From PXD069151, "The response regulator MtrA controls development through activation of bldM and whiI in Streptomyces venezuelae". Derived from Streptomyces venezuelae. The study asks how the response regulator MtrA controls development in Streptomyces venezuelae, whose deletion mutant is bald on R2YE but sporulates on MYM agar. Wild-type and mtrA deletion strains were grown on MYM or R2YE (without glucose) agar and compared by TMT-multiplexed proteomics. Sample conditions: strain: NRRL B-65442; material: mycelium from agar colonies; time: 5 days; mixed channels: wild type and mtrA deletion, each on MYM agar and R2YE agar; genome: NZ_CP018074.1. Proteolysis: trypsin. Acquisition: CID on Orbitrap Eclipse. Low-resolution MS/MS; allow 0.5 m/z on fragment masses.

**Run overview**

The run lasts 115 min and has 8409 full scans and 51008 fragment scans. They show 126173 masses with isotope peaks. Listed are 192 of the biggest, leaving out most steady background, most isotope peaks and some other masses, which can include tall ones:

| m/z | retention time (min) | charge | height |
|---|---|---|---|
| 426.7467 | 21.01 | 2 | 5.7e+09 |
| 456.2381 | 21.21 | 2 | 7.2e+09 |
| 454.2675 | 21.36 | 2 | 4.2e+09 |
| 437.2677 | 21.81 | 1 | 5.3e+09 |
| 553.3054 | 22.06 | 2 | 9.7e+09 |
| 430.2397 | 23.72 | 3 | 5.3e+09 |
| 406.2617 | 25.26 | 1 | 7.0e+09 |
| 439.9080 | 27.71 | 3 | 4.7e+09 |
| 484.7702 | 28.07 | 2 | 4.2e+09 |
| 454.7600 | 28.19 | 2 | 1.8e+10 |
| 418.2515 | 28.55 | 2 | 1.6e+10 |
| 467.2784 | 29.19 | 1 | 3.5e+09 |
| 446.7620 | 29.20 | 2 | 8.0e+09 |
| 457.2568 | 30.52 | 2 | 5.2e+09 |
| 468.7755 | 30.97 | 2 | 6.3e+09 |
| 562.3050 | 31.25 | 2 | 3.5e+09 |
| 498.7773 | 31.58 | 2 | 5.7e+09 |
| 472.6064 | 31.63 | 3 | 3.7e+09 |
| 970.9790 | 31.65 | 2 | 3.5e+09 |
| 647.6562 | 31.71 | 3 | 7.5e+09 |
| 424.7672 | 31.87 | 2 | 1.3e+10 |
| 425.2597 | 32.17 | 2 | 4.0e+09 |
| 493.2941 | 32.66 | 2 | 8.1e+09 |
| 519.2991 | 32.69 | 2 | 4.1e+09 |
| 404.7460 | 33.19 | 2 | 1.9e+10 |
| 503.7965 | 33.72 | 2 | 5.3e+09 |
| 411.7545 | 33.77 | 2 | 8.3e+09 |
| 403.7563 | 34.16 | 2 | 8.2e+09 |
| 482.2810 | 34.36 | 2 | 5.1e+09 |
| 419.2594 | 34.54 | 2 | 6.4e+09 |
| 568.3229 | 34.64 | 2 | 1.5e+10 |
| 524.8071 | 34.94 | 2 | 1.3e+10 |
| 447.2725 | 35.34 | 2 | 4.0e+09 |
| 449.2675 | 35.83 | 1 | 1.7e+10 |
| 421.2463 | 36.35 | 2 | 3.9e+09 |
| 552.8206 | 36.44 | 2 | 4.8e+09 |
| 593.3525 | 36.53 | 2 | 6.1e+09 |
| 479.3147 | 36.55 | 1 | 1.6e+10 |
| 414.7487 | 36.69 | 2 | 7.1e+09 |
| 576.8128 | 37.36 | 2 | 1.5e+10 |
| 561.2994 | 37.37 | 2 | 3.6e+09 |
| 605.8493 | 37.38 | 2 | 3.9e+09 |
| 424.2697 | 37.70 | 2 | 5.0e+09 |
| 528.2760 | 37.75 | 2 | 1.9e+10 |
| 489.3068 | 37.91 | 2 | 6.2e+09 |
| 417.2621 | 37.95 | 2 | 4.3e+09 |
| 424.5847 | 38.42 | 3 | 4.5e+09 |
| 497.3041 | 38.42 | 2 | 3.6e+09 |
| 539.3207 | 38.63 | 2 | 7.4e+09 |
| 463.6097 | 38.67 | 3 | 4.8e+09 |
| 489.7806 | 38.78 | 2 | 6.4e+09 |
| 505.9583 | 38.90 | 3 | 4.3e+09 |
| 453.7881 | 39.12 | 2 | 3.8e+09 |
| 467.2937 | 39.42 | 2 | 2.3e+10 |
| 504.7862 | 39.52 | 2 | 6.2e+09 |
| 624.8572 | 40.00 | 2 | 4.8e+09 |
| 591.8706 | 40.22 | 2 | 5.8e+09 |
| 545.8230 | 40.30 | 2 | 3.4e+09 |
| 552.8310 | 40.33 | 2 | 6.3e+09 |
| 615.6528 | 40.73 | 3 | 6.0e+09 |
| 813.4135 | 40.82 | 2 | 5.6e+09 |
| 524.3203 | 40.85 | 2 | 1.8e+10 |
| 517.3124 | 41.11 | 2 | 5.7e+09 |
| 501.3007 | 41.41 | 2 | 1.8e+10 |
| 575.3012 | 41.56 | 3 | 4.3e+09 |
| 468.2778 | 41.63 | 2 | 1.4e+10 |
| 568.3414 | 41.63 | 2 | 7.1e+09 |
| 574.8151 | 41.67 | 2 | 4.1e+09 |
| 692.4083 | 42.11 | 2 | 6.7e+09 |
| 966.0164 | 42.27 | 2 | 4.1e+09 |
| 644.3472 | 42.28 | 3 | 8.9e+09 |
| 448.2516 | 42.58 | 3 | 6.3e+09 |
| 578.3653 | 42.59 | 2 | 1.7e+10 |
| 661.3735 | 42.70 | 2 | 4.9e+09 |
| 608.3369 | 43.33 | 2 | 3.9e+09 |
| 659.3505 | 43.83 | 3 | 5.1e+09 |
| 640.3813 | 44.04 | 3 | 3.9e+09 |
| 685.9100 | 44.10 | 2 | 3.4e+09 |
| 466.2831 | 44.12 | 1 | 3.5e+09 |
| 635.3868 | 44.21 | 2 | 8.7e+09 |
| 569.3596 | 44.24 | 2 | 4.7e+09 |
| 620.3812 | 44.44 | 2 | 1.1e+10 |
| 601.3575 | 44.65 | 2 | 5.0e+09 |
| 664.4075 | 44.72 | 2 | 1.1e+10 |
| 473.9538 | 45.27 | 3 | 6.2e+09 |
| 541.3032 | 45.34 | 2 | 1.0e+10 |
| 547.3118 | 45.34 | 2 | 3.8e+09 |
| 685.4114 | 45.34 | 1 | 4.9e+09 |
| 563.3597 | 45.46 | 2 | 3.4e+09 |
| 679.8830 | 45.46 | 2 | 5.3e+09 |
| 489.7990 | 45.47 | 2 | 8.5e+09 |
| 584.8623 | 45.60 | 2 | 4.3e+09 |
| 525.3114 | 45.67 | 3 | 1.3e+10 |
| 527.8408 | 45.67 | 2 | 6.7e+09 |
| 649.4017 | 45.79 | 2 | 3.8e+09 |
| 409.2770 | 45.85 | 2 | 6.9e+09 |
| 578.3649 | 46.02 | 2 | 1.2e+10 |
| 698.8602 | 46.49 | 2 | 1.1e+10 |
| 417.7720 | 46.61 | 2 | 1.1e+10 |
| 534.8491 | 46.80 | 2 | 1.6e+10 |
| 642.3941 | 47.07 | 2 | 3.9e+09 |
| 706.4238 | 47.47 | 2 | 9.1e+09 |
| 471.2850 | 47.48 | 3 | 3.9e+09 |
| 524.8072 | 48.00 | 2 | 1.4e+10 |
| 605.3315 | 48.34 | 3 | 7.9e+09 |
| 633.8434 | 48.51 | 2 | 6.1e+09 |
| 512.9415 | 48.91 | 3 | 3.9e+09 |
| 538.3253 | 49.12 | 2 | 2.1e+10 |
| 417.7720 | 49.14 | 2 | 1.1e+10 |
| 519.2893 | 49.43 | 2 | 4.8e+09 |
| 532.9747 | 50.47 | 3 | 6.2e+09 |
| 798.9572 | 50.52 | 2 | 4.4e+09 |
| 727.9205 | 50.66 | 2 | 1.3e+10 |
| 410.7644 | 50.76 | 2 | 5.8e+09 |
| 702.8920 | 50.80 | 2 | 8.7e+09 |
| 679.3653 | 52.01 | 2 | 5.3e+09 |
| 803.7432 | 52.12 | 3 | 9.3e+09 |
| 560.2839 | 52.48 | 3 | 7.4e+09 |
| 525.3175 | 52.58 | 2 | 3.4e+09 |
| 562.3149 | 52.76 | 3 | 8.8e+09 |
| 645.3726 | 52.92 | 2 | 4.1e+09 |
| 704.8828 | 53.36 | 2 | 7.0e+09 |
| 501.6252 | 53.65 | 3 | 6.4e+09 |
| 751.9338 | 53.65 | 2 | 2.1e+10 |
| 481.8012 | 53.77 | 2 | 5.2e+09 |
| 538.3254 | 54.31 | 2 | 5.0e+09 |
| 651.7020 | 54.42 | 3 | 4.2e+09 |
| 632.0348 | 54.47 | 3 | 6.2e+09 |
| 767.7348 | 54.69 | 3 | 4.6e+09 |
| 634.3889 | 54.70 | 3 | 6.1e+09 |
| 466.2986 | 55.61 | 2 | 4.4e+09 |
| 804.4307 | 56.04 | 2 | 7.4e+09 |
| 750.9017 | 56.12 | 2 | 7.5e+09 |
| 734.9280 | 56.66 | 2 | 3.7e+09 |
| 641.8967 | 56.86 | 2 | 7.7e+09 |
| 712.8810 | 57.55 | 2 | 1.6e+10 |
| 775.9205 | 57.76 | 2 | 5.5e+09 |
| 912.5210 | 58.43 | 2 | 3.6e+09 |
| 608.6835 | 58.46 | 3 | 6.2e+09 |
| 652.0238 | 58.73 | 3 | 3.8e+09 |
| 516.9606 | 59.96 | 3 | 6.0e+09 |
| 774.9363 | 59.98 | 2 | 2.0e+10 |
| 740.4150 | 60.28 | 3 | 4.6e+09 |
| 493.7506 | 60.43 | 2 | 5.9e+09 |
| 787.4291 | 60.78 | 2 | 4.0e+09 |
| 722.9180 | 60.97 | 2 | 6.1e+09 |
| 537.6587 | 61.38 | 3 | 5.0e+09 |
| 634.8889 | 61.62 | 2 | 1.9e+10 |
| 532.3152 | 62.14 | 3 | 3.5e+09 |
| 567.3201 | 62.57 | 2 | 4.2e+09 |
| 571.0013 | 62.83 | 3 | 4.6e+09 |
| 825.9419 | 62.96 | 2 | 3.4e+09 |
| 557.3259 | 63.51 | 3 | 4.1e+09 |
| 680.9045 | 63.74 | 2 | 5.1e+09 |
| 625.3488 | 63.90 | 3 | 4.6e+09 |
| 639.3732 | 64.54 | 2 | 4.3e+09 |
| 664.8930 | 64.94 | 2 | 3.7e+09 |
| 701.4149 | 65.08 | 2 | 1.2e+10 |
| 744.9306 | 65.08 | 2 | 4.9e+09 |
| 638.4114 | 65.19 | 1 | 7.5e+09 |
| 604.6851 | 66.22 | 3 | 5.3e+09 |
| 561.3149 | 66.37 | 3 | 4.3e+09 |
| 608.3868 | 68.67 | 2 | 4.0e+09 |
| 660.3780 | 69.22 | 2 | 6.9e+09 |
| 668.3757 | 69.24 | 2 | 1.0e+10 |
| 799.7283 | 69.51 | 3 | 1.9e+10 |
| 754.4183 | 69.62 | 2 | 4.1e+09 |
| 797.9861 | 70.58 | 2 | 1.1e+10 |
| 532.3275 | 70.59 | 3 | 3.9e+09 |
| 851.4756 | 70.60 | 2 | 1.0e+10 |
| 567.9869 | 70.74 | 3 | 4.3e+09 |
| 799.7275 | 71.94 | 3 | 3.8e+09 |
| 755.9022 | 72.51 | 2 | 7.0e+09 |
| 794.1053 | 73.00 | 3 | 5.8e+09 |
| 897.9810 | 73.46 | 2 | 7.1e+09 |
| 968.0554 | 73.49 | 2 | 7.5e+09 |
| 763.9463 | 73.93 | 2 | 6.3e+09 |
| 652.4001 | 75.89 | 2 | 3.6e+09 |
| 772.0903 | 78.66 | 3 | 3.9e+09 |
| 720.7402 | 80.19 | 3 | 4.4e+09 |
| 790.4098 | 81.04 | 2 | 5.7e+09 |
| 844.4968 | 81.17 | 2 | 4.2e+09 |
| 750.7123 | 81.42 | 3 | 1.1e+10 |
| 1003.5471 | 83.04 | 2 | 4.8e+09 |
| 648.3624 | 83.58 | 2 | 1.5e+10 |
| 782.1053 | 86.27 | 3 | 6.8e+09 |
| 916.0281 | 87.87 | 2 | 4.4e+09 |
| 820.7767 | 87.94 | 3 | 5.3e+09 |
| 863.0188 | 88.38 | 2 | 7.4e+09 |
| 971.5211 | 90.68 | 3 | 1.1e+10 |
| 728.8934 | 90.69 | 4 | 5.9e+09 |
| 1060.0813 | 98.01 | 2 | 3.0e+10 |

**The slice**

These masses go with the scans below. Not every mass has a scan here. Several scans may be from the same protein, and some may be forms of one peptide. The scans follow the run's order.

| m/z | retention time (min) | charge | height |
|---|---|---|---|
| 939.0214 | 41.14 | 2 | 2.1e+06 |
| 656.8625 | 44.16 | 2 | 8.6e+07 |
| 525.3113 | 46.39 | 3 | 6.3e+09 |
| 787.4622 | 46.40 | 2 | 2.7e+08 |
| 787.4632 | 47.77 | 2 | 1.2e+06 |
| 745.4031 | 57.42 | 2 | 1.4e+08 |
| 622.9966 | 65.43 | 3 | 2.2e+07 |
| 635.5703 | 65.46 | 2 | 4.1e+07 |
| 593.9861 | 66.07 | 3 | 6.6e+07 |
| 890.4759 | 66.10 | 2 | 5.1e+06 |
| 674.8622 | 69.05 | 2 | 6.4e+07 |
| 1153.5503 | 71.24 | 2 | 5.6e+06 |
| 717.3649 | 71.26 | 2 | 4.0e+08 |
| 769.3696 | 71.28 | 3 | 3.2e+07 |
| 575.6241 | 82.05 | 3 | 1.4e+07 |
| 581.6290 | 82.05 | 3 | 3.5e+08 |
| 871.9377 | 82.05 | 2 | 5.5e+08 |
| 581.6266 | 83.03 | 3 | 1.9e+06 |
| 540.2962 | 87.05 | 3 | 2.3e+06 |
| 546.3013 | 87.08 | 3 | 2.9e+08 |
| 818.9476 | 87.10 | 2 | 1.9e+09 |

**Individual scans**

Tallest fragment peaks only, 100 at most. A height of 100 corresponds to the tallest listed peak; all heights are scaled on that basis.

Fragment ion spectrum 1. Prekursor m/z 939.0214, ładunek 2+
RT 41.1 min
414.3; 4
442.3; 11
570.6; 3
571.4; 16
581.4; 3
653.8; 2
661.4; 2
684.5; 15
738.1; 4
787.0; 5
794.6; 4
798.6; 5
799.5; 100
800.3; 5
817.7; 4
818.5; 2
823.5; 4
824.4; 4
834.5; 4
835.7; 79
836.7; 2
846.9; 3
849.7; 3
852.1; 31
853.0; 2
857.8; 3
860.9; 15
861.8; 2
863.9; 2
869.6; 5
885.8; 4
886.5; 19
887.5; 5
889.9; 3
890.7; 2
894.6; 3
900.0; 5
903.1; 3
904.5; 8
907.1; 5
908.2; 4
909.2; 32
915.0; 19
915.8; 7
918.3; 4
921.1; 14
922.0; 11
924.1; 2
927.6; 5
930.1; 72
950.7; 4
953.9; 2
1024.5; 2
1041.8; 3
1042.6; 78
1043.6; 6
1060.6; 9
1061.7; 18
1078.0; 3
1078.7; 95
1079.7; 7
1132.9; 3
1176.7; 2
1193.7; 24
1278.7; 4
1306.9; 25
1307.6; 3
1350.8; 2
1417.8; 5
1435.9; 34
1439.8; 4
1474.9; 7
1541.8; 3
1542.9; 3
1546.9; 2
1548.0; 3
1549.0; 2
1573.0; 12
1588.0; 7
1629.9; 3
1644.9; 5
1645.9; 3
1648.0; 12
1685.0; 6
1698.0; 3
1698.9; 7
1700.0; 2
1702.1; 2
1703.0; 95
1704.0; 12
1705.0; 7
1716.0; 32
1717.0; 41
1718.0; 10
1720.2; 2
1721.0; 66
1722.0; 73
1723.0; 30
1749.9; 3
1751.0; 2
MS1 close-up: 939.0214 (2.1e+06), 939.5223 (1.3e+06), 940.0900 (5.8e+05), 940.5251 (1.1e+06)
Proposed sequence: (tmtpro)-HEIDQDK(tmtpro)IDR
How sure: 99%
Protein: Large ribosomal subunit protein uL5 (rplE, A0A5P2AQB9)
Peak identities: 414.3 (a1), 442.3 (b1), 571.4 (b2), 684.5 (b3), 799.5 (b4), 800.3 (b4 13C), 817.7 (y4-H2O), 818.5 (y4-H2O 13C), 835.7 (y4), 836.7 (y4 13C), 852.1 (b9++), 927.6 (b5), 930.1 (p-H2O++), 950.7 (y5), 1024.5 (b6-H2O), 1042.6 (b6), 1043.6 (b6 13C), 1060.6 (y6-H2O), 1061.7 (y6-NH3), 1078.7 (y6), 1079.7 (y6 13C), 1176.7 (y7-NH3), 1193.7 (y7), 1306.9 (y8), 1417.8 (y9-H2O), 1435.9 (y9), 1474.9 (b7), 1588.0 (b8), 1685.0 (b9-H2O), 1703.0 (b9), 1704.0 (b9 13C)

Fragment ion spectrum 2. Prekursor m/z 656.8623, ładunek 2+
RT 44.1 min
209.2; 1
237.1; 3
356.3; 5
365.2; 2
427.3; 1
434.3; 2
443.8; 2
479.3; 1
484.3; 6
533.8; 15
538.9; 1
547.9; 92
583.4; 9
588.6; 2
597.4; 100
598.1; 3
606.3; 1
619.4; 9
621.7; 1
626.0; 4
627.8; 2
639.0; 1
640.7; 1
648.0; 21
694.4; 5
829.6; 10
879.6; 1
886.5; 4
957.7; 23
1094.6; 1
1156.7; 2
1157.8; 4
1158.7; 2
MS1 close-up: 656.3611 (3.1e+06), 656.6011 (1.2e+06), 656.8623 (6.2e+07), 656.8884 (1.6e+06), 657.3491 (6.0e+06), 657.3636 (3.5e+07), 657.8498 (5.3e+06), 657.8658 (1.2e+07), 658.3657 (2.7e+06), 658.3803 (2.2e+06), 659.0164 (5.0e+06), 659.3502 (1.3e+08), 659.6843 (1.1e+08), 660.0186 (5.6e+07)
Proposed sequence: (tmtpro)-EGQPIGAHVT
How sure: 99%
Protein: Large ribosomal subunit protein uL5 (rplE, A0A5P2AQB9)
Peak identities: 356.3 (y3), 427.3 (y4), 434.3 (b1), 484.3 (y5), 547.9 (b8++), 597.4 (y6), 619.4 (b3), 648.0 (p-H2O++), 694.4 (y7), 829.6 (b5), 886.5 (b6), 957.7 (b7), 1094.6 (b8)

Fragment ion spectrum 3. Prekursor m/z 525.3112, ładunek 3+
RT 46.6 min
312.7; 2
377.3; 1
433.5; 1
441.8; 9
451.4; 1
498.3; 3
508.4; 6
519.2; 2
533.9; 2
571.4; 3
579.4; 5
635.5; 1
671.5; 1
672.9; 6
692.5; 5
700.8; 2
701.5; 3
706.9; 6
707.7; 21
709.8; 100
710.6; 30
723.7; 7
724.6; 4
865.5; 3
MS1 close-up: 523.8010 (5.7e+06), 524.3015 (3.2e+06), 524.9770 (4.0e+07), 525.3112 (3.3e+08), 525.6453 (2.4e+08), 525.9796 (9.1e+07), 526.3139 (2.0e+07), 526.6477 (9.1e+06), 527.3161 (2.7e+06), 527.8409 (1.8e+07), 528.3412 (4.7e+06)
Proposed sequence: (tmtpro)-YREEIAGK(tmtpro)
How sure: 90%
Protein: Large ribosomal subunit protein uL5 (rplE, A0A5P2AQB9)
Peak identities: 441.8 (b4++), 498.3 (b5++), 508.4 (y2), 579.4 (y3), 692.5 (y4), 865.5 (b4-NH3)

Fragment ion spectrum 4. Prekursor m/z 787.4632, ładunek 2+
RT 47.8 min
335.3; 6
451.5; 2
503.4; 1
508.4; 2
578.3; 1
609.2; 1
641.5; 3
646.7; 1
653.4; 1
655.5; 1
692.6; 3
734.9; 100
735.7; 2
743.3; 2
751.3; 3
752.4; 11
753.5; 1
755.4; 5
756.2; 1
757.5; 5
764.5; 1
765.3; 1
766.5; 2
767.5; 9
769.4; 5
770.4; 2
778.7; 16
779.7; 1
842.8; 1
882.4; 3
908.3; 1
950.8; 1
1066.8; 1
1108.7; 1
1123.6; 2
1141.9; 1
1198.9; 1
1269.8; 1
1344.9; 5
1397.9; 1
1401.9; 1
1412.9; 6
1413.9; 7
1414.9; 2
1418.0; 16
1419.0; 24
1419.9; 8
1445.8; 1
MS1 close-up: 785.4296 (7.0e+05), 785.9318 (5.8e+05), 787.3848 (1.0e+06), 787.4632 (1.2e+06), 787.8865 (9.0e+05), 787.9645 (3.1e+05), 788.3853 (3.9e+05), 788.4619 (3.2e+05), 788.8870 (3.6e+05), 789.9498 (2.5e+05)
Proposed sequence: (tmtpro)-YREEIAGK(tmtpro)
How sure: 90%
Protein: Large ribosomal subunit protein uL5 (rplE, A0A5P2AQB9)
Peak identities: 692.6 (y4), 778.7 (p-H2O++), 882.4 (b4)

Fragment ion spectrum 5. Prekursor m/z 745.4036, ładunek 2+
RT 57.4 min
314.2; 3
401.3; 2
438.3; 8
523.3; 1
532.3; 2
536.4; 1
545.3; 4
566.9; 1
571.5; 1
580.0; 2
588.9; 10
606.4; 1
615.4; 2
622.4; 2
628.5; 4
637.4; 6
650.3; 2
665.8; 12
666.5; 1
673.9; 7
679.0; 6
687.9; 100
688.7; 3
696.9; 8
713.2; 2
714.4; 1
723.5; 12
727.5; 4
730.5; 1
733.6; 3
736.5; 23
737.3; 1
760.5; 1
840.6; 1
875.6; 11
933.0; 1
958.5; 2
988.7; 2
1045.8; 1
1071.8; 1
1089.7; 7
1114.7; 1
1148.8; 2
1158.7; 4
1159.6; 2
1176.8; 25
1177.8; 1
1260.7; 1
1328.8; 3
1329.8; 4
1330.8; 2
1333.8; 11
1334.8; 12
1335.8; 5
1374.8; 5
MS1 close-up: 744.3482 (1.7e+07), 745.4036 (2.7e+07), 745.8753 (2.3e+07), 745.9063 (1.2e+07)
Proposed sequence: (tmtpro)-ARPMDLTSPTP
How sure: 99%
Protein: RNA polymerase subunit sigma-70 (DEJ46_14735, A0A5P2B8A9)
Peak identities: 314.2 (y3), 401.3 (y4), 532.3 (b2), 588.9 (b8++), 615.4 (y6), 637.4 (b9++), 687.9 (b10++), 736.5 (p-H2O++), 875.6 (b5), 1089.7 (b7), 1158.7 (b8-H2O), 1176.8 (b8), 1177.8 (b8 13C), 1374.8 (b10)

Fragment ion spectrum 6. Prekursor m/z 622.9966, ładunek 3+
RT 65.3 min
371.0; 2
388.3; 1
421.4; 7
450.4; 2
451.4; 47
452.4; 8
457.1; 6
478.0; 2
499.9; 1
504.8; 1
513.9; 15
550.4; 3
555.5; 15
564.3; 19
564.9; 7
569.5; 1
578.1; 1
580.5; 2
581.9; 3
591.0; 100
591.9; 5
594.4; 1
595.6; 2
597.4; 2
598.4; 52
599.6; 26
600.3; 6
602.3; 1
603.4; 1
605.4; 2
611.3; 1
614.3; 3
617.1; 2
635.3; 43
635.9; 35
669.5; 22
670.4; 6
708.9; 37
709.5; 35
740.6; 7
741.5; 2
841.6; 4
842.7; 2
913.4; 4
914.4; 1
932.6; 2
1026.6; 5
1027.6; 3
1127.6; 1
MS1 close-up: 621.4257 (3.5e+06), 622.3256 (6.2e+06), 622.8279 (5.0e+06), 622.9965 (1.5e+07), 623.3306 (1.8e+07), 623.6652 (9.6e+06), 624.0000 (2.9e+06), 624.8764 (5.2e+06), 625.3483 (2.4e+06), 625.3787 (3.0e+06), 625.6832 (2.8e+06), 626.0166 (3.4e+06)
Proposed sequence: (tmtpro)-SSDGDM(ox)ITAAFK(tmtpro)
How sure: 99%
Protein: Tricorn protease homolog (DEJ50_13325, A0A5P2D5W1)
Peak identities: 421.4 (y5++), 451.4 (y1), 452.4 (y1 13C), 513.9 (b7++), 555.5 (b8-H2O++), 564.3 (b8++), 591.0 (b9-H2O++), 594.4 (b3), 598.4 (y2), 599.6 (y2 13C), 635.3 (b10++), 669.5 (y3), 670.4 (y3 13C), 708.9 (b11++), 740.6 (y4), 741.5 (y4 13C), 841.6 (y5), 842.7 (y5 13C), 913.4 (b6), 914.4 (b6 13C), 1026.6 (b7), 1027.6 (b7 13C)

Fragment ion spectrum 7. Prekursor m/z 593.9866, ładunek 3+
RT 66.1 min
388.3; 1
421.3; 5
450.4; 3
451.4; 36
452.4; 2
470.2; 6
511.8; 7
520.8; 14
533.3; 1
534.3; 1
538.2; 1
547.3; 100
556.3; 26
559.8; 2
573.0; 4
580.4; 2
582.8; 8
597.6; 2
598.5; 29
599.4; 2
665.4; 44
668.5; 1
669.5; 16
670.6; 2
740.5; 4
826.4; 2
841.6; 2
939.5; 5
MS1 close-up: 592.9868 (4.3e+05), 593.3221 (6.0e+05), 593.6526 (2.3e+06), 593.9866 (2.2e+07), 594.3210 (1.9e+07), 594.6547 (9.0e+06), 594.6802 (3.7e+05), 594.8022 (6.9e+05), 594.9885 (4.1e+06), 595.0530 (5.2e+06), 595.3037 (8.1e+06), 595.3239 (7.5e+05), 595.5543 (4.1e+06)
Relative to scan 6, this peptide measures about 87.03 Da lighter. Recurring here: scan 6's y1, y2, y3, y4, y5 and y5++. Shifted by that mass, divided by the ion's charge: that scan's b6 to 826.4 (b5 here), b7 to 939.5 (b6 here), b7++ to 470.2 (b6++ here), b8++ to 520.8 (b7++ here), b11++ to 665.4 (b10++ here).
Proposed sequence: (tmtpro)-SDGDM(ox)ITAAFK(tmtpro)
How sure: 99%
Protein: Tricorn protease homolog (DEJ50_13325, A0A5P2D5W1)
Peak identities: 421.3 (y5++), 451.4 (y1), 452.4 (y1 13C), 470.2 (b6++), 511.8 (b7-H2O++), 520.8 (b7++), 547.3 (b8-H2O++), 556.3 (b8++), 582.8 (b9-H2O++), 598.5 (y2), 599.4 (y2 13C), 665.4 (b10++), 669.5 (y3), 670.6 (y3 13C), 740.5 (y4), 826.4 (b5), 841.6 (y5), 939.5 (b6)

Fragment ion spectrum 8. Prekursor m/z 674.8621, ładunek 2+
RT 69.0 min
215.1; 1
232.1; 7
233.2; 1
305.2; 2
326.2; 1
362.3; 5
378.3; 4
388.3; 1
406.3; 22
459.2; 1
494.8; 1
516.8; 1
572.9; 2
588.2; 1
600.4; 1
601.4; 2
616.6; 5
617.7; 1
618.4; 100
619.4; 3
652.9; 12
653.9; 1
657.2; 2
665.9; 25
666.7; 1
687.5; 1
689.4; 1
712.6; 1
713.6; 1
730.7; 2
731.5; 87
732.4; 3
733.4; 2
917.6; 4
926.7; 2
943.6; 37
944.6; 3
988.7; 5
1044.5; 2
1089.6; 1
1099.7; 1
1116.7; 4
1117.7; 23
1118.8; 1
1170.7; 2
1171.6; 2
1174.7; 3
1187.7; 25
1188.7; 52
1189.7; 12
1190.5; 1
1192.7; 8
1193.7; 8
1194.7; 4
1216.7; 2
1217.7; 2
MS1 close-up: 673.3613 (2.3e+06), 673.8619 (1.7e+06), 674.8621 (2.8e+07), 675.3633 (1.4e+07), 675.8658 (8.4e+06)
Proposed sequence: (tmtpro)-TPLDWAEGR
How sure: 99%
Protein: Tricorn protease homolog (DEJ50_13325, A0A5P2D5W1)
Peak identities: 232.1 (y2), 378.3 (a1), 406.3 (b1), 616.6 (b3), 617.7 (b3 13C), 618.4 (y5), 619.4 (y5 13C), 665.9 (p-H2O++), 731.5 (b4), 732.4 (b4 13C), 917.6 (b5), 943.6 (y8), 944.6 (y8 13C), 988.7 (b6), 1117.7 (b7), 1118.8 (b7 13C), 1174.7 (b8)

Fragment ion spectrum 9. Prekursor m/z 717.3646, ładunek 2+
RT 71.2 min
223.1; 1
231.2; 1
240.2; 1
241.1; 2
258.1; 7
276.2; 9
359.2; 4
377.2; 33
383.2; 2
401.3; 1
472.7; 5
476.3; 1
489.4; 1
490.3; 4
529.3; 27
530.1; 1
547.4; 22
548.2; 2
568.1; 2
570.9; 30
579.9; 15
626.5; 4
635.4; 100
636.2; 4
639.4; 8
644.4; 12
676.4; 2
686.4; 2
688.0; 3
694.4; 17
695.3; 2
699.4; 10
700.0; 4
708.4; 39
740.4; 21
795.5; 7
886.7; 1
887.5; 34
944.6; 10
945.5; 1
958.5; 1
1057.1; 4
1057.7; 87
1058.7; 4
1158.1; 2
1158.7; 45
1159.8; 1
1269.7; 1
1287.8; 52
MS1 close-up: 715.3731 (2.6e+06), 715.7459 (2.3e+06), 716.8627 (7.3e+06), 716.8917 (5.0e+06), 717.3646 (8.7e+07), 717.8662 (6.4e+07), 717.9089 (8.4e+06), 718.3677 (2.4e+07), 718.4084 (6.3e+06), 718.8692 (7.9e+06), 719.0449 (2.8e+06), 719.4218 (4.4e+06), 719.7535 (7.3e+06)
Proposed sequence: (tmtpro)-GNYTFGLTEQ
How sure: 99%
Protein: Large ribosomal subunit protein uL5 (rplE, A0A5P2AQB9)
Peak identities: 258.1 (y2-H2O), 276.2 (y2), 359.2 (y3-H2O), 377.2 (y3), 490.3 (y4), 529.3 (y5-H2O), 530.1 (y5-H2O 13C), 547.4 (y5), 548.2 (y5 13C), 639.4 (b3), 676.4 (y6-H2O), 694.4 (y6), 695.3 (y6 13C), 708.4 (p-H2O++), 740.4 (b4), 795.5 (y7), 887.5 (b5), 944.6 (b6), 945.5 (b6 13C), 1057.7 (b7), 1058.7 (b7 13C), 1158.7 (b8), 1159.8 (b8 13C), 1269.7 (b9-H2O), 1287.8 (b9)

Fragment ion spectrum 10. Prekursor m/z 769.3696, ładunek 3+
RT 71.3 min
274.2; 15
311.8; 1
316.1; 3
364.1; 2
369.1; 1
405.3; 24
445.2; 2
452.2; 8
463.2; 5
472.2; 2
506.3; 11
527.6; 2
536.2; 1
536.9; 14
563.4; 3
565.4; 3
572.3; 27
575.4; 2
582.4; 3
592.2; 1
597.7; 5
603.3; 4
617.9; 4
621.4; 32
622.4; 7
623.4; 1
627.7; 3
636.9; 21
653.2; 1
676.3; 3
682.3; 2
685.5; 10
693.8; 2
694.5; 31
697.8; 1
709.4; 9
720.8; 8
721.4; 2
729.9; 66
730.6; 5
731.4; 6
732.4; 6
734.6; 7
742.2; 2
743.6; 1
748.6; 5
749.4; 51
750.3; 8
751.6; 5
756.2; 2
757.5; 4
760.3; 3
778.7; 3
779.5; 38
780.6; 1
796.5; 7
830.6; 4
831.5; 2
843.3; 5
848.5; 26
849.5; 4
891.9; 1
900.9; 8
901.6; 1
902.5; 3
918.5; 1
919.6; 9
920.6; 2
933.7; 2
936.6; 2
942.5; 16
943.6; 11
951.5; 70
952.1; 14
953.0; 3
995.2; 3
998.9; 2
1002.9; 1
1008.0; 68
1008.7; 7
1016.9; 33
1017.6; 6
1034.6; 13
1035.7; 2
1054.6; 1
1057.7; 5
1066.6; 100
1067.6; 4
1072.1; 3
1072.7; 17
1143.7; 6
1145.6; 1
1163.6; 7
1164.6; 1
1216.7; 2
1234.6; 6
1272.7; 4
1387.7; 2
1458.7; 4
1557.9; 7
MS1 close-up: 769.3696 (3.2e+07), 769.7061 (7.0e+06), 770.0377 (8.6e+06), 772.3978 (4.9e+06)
Proposed sequence: (tmtpro)-M(ox)LGSSFEAEDAVQDTMVR
How sure: 99%
Protein: RNA polymerase subunit sigma-70 (DEJ46_14735, A0A5P2B8A9)
Peak identities: 274.2 (y2), 405.3 (y3), 452.2 (b1), 506.3 (y4), 536.9 (b7++), 565.4 (b2), 572.3 (b8++), 582.4 (y10++), 617.9 (y11++), 621.4 (y5), 636.9 (b9++), 682.3 (y12++), 685.5 (b10-H2O++), 694.5 (b10++), 709.4 (b4), 720.8 (b11-H2O++), 729.9 (b11++), 731.4 (y6-H2O), 749.4 (y6), 750.3 (y6 13C), 779.5 (b12++), 796.5 (b5), 848.5 (y7), 849.5 (y7 13C), 900.9 (b14++), 902.5 (y8-NH3), 919.6 (y8), 920.6 (y8 13C), 942.5 (b15-H2O++), 951.5 (b15++), 1008.0 (b16-H2O++), 1016.9 (b16++), 1034.6 (y9), 1035.7 (y9 13C), 1057.7 (b17-H2O++), 1066.6 (b17++), 1072.7 (b7), 1143.7 (b8), 1163.6 (y10), 1164.6 (y10 13C), 1234.6 (y11), 1272.7 (b9), 1387.7 (b10), 1458.7 (b11), 1557.9 (b12)

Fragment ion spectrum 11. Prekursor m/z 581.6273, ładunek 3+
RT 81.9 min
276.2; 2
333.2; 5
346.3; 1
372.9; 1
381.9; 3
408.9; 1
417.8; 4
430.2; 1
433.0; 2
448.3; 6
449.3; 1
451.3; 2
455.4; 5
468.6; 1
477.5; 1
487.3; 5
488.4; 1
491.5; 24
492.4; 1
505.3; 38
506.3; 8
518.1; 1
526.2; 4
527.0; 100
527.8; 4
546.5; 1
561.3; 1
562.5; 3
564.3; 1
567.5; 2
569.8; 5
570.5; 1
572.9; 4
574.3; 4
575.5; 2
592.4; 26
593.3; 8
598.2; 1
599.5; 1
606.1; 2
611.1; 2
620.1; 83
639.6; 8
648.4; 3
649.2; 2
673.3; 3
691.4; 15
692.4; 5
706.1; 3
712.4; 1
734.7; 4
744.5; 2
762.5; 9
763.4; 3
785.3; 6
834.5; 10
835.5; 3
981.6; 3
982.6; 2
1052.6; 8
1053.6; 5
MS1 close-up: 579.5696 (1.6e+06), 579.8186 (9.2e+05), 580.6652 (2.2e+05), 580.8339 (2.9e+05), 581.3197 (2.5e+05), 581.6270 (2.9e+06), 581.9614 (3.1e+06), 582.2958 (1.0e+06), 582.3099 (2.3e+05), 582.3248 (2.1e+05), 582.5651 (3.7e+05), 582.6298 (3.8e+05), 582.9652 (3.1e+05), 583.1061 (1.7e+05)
Proposed sequence: (tmtpro)-DLDWFAVSGDGTR
How sure: 99%
Protein: Tricorn protease homolog (DEJ50_13325, A0A5P2D5W1)
Peak identities: 333.2 (y3), 381.9 (y8++), 448.3 (y4), 449.3 (y4 13C), 455.4 (y9++), 487.3 (y5-H2O), 488.4 (y5-H2O 13C), 491.5 (b5++), 505.3 (y5), 506.3 (y5 13C), 527.0 (b6++), 567.5 (b7-H2O++), 574.3 (y6-H2O), 575.5 (y6-H2O 13C), 592.4 (y6), 593.3 (y6 13C), 606.1 (y11++), 620.1 (b8++), 648.4 (b3), 691.4 (y7), 692.4 (y7 13C), 706.1 (b10++), 762.5 (y8), 763.4 (y8 13C), 834.5 (b4), 835.5 (b4 13C), 981.6 (b5), 982.6 (b5 13C), 1052.6 (b6), 1053.6 (b6 13C)

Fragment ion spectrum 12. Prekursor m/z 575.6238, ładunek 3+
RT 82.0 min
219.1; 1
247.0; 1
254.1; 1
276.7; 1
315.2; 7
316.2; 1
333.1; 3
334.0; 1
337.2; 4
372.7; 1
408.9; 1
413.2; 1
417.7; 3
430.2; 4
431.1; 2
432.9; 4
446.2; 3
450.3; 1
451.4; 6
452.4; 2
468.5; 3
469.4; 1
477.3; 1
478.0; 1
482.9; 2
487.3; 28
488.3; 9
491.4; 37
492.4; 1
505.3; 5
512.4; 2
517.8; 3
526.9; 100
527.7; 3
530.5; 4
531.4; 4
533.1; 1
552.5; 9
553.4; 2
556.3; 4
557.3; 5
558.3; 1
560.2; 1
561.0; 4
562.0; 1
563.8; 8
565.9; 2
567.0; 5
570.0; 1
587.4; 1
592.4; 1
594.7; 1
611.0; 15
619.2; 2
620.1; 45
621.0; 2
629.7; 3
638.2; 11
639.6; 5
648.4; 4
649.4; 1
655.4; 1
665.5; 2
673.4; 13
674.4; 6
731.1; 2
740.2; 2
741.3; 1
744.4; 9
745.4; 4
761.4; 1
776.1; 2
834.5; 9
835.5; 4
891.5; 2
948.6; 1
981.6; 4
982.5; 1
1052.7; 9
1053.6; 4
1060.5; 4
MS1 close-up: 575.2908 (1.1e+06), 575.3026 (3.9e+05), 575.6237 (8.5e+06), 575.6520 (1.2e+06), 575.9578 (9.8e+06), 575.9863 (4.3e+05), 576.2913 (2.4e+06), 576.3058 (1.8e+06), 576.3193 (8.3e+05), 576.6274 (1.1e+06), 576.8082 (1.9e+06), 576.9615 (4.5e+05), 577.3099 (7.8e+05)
Proposed sequence: unassigned

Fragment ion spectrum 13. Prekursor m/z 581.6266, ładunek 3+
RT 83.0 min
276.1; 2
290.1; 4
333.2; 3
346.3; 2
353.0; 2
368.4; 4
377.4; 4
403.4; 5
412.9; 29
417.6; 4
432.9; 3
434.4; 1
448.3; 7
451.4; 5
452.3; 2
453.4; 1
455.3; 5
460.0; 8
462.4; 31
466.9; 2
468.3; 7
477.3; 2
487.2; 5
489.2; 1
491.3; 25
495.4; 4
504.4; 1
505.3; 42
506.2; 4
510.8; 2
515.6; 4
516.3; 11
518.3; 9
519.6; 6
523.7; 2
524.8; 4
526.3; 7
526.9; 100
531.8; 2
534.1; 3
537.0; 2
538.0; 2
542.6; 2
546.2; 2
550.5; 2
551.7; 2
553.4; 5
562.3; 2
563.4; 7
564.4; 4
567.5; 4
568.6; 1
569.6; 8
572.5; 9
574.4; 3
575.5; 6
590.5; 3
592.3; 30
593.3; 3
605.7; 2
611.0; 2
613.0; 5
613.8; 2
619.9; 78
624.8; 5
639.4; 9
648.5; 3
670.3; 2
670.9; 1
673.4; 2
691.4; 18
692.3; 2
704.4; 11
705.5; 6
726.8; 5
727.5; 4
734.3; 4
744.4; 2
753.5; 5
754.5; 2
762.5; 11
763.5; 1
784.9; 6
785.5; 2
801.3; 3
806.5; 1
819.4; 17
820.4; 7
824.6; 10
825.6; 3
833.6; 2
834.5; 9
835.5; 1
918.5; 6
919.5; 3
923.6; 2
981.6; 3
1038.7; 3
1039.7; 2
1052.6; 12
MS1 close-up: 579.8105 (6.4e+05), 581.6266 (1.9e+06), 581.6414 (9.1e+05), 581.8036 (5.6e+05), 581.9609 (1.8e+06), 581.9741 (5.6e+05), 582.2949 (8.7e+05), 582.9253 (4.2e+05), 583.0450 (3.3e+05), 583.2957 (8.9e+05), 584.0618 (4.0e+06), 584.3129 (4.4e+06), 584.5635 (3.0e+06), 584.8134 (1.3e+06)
The same precursor as scan 11. The peaks in common include that scan's b8++, y3, y4, y5, y6, y7, y8 and y9++.
Proposed sequence: (tmtpro)-DLDWFAVSGDGTR
How sure: 99%
Protein: Tricorn protease homolog (DEJ50_13325, A0A5P2D5W1)
Peak identities: 333.2 (y3), 346.3 (y7++), 448.3 (y4), 455.3 (y9++), 487.2 (y5-H2O), 491.3 (b5++), 505.3 (y5), 506.2 (y5 13C), 516.3 (b2-NH3), 526.9 (b6++), 592.3 (y6), 593.3 (y6 13C), 619.9 (b8++), 639.4 (b9-H2O++), 691.4 (y7), 692.3 (y7 13C), 762.5 (y8), 763.5 (y8 13C), 834.5 (b4), 835.5 (b4 13C), 981.6 (b5), 1052.6 (b6)

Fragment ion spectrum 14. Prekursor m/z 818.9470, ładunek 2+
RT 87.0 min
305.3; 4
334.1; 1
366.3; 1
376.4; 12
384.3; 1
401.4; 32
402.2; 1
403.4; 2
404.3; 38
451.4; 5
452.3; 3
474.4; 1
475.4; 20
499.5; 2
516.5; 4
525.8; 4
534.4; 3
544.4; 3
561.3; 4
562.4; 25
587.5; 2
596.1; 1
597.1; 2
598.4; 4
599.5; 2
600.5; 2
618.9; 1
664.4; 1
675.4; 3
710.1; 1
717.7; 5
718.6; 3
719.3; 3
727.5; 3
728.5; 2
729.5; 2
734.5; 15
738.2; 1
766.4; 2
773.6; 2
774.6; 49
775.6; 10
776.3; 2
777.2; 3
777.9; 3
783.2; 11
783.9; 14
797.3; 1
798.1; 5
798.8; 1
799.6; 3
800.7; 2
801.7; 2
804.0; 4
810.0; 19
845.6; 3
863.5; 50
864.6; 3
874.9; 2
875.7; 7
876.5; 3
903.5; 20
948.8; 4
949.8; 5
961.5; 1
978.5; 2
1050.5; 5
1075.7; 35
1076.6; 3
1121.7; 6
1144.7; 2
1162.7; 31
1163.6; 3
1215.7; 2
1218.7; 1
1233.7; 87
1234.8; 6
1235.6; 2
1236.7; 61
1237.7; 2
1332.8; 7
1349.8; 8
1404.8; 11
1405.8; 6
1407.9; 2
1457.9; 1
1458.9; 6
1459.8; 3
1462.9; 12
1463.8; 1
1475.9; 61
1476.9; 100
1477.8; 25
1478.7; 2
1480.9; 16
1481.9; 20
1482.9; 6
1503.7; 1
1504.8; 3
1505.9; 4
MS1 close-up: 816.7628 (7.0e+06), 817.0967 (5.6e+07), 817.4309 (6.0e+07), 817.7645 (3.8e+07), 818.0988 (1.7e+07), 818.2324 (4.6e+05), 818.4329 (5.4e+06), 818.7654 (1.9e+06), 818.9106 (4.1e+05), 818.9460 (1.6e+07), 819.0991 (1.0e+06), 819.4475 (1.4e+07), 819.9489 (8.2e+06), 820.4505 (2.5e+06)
Proposed sequence: (tmtpro)-VASPDEFADLLR
How sure: 99%
Protein: Tricorn protease homolog (DEJ50_13325, A0A5P2D5W1)
Peak identities: 376.4 (a1), 401.4 (y3), 402.2 (y3 13C), 404.3 (b1), 475.4 (b2), 516.5 (y4), 534.4 (a3), 544.4 (b3-H2O), 562.4 (b3), 587.5 (y5), 734.5 (y6), 774.6 (b5), 775.6 (b5 13C), 810.0 (p-H2O++), 845.6 (y7-H2O), 863.5 (y7), 864.6 (y7 13C), 903.5 (b6), 978.5 (y8), 1050.5 (b7), 1075.7 (y9), 1076.6 (y9 13C), 1121.7 (b8), 1162.7 (y10), 1163.6 (y10 13C), 1215.7 (y11-H2O), 1233.7 (y11), 1234.8 (y11 13C), 1236.7 (b9), 1237.7 (b9 13C), 1349.8 (b10), 1462.9 (b11), 1463.8 (b11 13C)

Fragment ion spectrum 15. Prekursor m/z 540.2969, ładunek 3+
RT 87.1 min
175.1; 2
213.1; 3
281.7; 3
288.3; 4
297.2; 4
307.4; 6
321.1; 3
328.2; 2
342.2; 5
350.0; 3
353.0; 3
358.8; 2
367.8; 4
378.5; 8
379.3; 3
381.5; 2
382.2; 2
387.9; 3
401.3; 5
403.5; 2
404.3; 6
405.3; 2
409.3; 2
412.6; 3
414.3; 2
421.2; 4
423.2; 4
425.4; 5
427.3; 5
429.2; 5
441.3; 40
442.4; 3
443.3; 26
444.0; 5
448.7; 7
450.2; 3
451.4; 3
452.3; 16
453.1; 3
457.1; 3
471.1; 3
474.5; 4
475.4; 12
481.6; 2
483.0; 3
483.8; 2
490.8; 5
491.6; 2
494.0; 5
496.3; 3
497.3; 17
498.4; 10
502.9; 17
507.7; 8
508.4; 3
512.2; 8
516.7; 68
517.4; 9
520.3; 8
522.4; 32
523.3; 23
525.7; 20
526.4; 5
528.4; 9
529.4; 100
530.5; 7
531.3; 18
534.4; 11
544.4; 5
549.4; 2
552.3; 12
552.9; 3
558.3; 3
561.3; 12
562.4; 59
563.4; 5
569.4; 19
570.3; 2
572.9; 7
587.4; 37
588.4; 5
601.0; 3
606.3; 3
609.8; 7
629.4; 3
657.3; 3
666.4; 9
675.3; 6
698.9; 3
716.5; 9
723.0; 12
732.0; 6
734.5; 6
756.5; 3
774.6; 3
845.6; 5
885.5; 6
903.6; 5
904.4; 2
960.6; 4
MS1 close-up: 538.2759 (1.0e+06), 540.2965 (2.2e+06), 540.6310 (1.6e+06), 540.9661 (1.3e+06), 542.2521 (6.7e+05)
Proposed sequence: (tmtpro)-VASPDEFAD(-h2o)LLR
How sure: 45%
Close rivals: (tmtpro)-VASPDE(-h2o)FADLLR (35%); (tmtpro)-VASPD(-h2o)EFADLLR (5%)
Protein: Tricorn protease homolog (DEJ50_13325, A0A5P2D5W1)
Peak identities (best match): 175.1 (y1), 288.3 (y2), 401.3 (y3), 404.3 (b1), 405.3 (b1 13C), 443.3 (b6-H2O++), 452.3 (b6++), 475.4 (b2), 498.4 (y4), 520.3 (y9-H2O++), 525.7 (b7++), 529.4 (y9++), 544.4 (b3-H2O), 552.3 (y5-NH3 or b8-H2O++), 561.3 (b8++), 562.4 (b3), 563.4 (b3 13C), 569.4 (y5), 570.3 (y5 13C), 666.4 (b10++), 716.5 (y6), 723.0 (b11++), 756.5 (b5-H2O), 774.6 (b5), 903.6 (b6), 904.4 (b6 13C), 960.6 (y8)

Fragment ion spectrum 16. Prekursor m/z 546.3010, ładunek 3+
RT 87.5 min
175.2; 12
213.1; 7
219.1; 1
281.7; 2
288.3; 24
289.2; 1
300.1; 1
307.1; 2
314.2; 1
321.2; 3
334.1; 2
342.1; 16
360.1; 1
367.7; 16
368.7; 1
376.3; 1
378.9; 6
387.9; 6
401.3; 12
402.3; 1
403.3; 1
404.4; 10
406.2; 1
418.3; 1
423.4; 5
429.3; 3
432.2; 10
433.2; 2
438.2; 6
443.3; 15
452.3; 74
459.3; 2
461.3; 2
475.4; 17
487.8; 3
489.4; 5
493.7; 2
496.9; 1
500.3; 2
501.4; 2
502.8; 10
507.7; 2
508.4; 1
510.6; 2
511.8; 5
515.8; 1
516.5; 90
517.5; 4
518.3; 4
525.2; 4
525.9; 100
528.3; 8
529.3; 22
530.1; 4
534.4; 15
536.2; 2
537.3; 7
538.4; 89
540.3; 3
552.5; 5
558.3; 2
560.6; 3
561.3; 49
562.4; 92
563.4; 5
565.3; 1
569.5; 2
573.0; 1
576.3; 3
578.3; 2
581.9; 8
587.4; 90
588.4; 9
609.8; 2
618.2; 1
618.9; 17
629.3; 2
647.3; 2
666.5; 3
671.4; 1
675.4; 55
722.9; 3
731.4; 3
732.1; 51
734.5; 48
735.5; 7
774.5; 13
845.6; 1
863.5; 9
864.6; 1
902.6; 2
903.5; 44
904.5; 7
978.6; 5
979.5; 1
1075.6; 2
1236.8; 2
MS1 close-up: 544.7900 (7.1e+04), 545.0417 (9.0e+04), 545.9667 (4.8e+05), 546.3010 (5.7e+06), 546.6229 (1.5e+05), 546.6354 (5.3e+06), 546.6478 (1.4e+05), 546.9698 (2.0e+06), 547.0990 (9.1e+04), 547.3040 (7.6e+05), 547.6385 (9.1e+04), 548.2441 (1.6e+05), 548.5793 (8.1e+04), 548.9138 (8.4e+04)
The same neutral mass as scan 14, in a different charge state. Shared peaks include scan 14's b6, y3, y4, y5, y6, y7, y8 and y9.
Proposed sequence: (tmtpro)-VASPDEFADLLR
How sure: 99%
Protein: Tricorn protease homolog (DEJ50_13325, A0A5P2D5W1)
Peak identities: 175.2 (y1), 288.3 (y2), 367.7 (y6++), 401.3 (y3), 402.3 (y3 13C), 404.4 (b1), 432.2 (y7++), 443.3 (b6-H2O++), 452.3 (b6++), 475.4 (b2), 516.5 (y4), 517.5 (y4 13C), 525.9 (b7++), 529.3 (y9-H2O++), 534.4 (a3), 538.4 (y9++), 552.5 (b8-H2O++), 561.3 (b8++), 562.4 (b3), 563.4 (b3 13C), 569.5 (y5-H2O), 581.9 (y10++), 587.4 (y5), 588.4 (y5 13C), 618.9 (b9++), 666.5 (b10-H2O++), 675.4 (b10++), 722.9 (b11-H2O++), 732.1 (b11++), 734.5 (y6), 735.5 (y6 13C), 774.5 (b5), 863.5 (y7), 864.6 (y7 13C), 903.5 (b6), 904.5 (b6 13C), 978.6 (y8), 979.5 (y8 13C), 1075.6 (y9)

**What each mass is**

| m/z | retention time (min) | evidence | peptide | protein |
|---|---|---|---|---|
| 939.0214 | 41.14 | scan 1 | (tmtpro)-HEIDQDK(tmtpro)IDR | rplE |
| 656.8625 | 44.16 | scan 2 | (tmtpro)-EGQPIGAHVT | rplE |
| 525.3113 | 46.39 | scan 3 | (tmtpro)-YREEIAGK(tmtpro) | rplE |
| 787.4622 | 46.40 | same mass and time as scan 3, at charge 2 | (tmtpro)-YREEIAGK(tmtpro) | rplE |
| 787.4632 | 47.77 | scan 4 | (tmtpro)-YREEIAGK(tmtpro) | rplE |
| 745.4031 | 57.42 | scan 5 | (tmtpro)-ARPMDLTSPTP | RNA polymerase subunit sigma-70 (A0A5P2B8A9) |
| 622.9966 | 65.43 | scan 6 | (tmtpro)-SSDGDM(ox)ITAAFK(tmtpro) | Tricorn protease homolog (A0A5P2D5W1) |
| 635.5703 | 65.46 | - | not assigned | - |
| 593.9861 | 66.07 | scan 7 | (tmtpro)-SDGDM(ox)ITAAFK(tmtpro) | Tricorn protease homolog (A0A5P2D5W1) |
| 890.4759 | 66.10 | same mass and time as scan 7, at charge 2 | (tmtpro)-SDGDM(ox)ITAAFK(tmtpro) | Tricorn protease homolog (A0A5P2D5W1) |
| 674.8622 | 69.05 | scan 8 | (tmtpro)-TPLDWAEGR | Tricorn protease homolog (A0A5P2D5W1) |
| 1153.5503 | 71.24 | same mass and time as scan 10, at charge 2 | (tmtpro)-M(ox)LGSSFEAEDAVQDTMVR | RNA polymerase subunit sigma-70 (A0A5P2B8A9) |
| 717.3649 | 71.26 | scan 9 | (tmtpro)-GNYTFGLTEQ | rplE |
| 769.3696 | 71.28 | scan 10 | (tmtpro)-M(ox)LGSSFEAEDAVQDTMVR | RNA polymerase subunit sigma-70 (A0A5P2B8A9) |
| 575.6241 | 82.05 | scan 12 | not assigned | - |
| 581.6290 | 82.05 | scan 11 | (tmtpro)-DLDWFAVSGDGTR | Tricorn protease homolog (A0A5P2D5W1) |
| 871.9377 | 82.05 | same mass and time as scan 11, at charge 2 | (tmtpro)-DLDWFAVSGDGTR | Tricorn protease homolog (A0A5P2D5W1) |
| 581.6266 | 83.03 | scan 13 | (tmtpro)-DLDWFAVSGDGTR | Tricorn protease homolog (A0A5P2D5W1) |
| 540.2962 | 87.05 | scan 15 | (tmtpro)-VASPDEFAD(-h2o)LLR (site uncertain) | Tricorn protease homolog (A0A5P2D5W1) |
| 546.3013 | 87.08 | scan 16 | (tmtpro)-VASPDEFADLLR | Tricorn protease homolog (A0A5P2D5W1) |
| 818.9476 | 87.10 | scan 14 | (tmtpro)-VASPDEFADLLR | Tricorn protease homolog (A0A5P2D5W1) |

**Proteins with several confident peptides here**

- Scans 1, 2, 3, 4 and 9: 4 peptides of Large ribosomal subunit protein uL5 (rplE, A0A5P2AQB9). These scans cover residues 13-20, 86-95, 131-140 and 144-153 of its 185 residues.
- Scans 5 and 10: 2 peptides of RNA polymerase subunit sigma-70 (DEJ46_14735, A0A5P2B8A9). These scans cover residues 26-43 and 80-90 of its 323 residues.
- Scans 6, 7, 8, 11, 13, 14, 15 and 16: 5 peptides of Tricorn protease homolog (DEJ50_13325, A0A5P2D5W1). These scans cover residues 639-651, 731-742, 974-985 and 1046-1054 of its 1095 residues.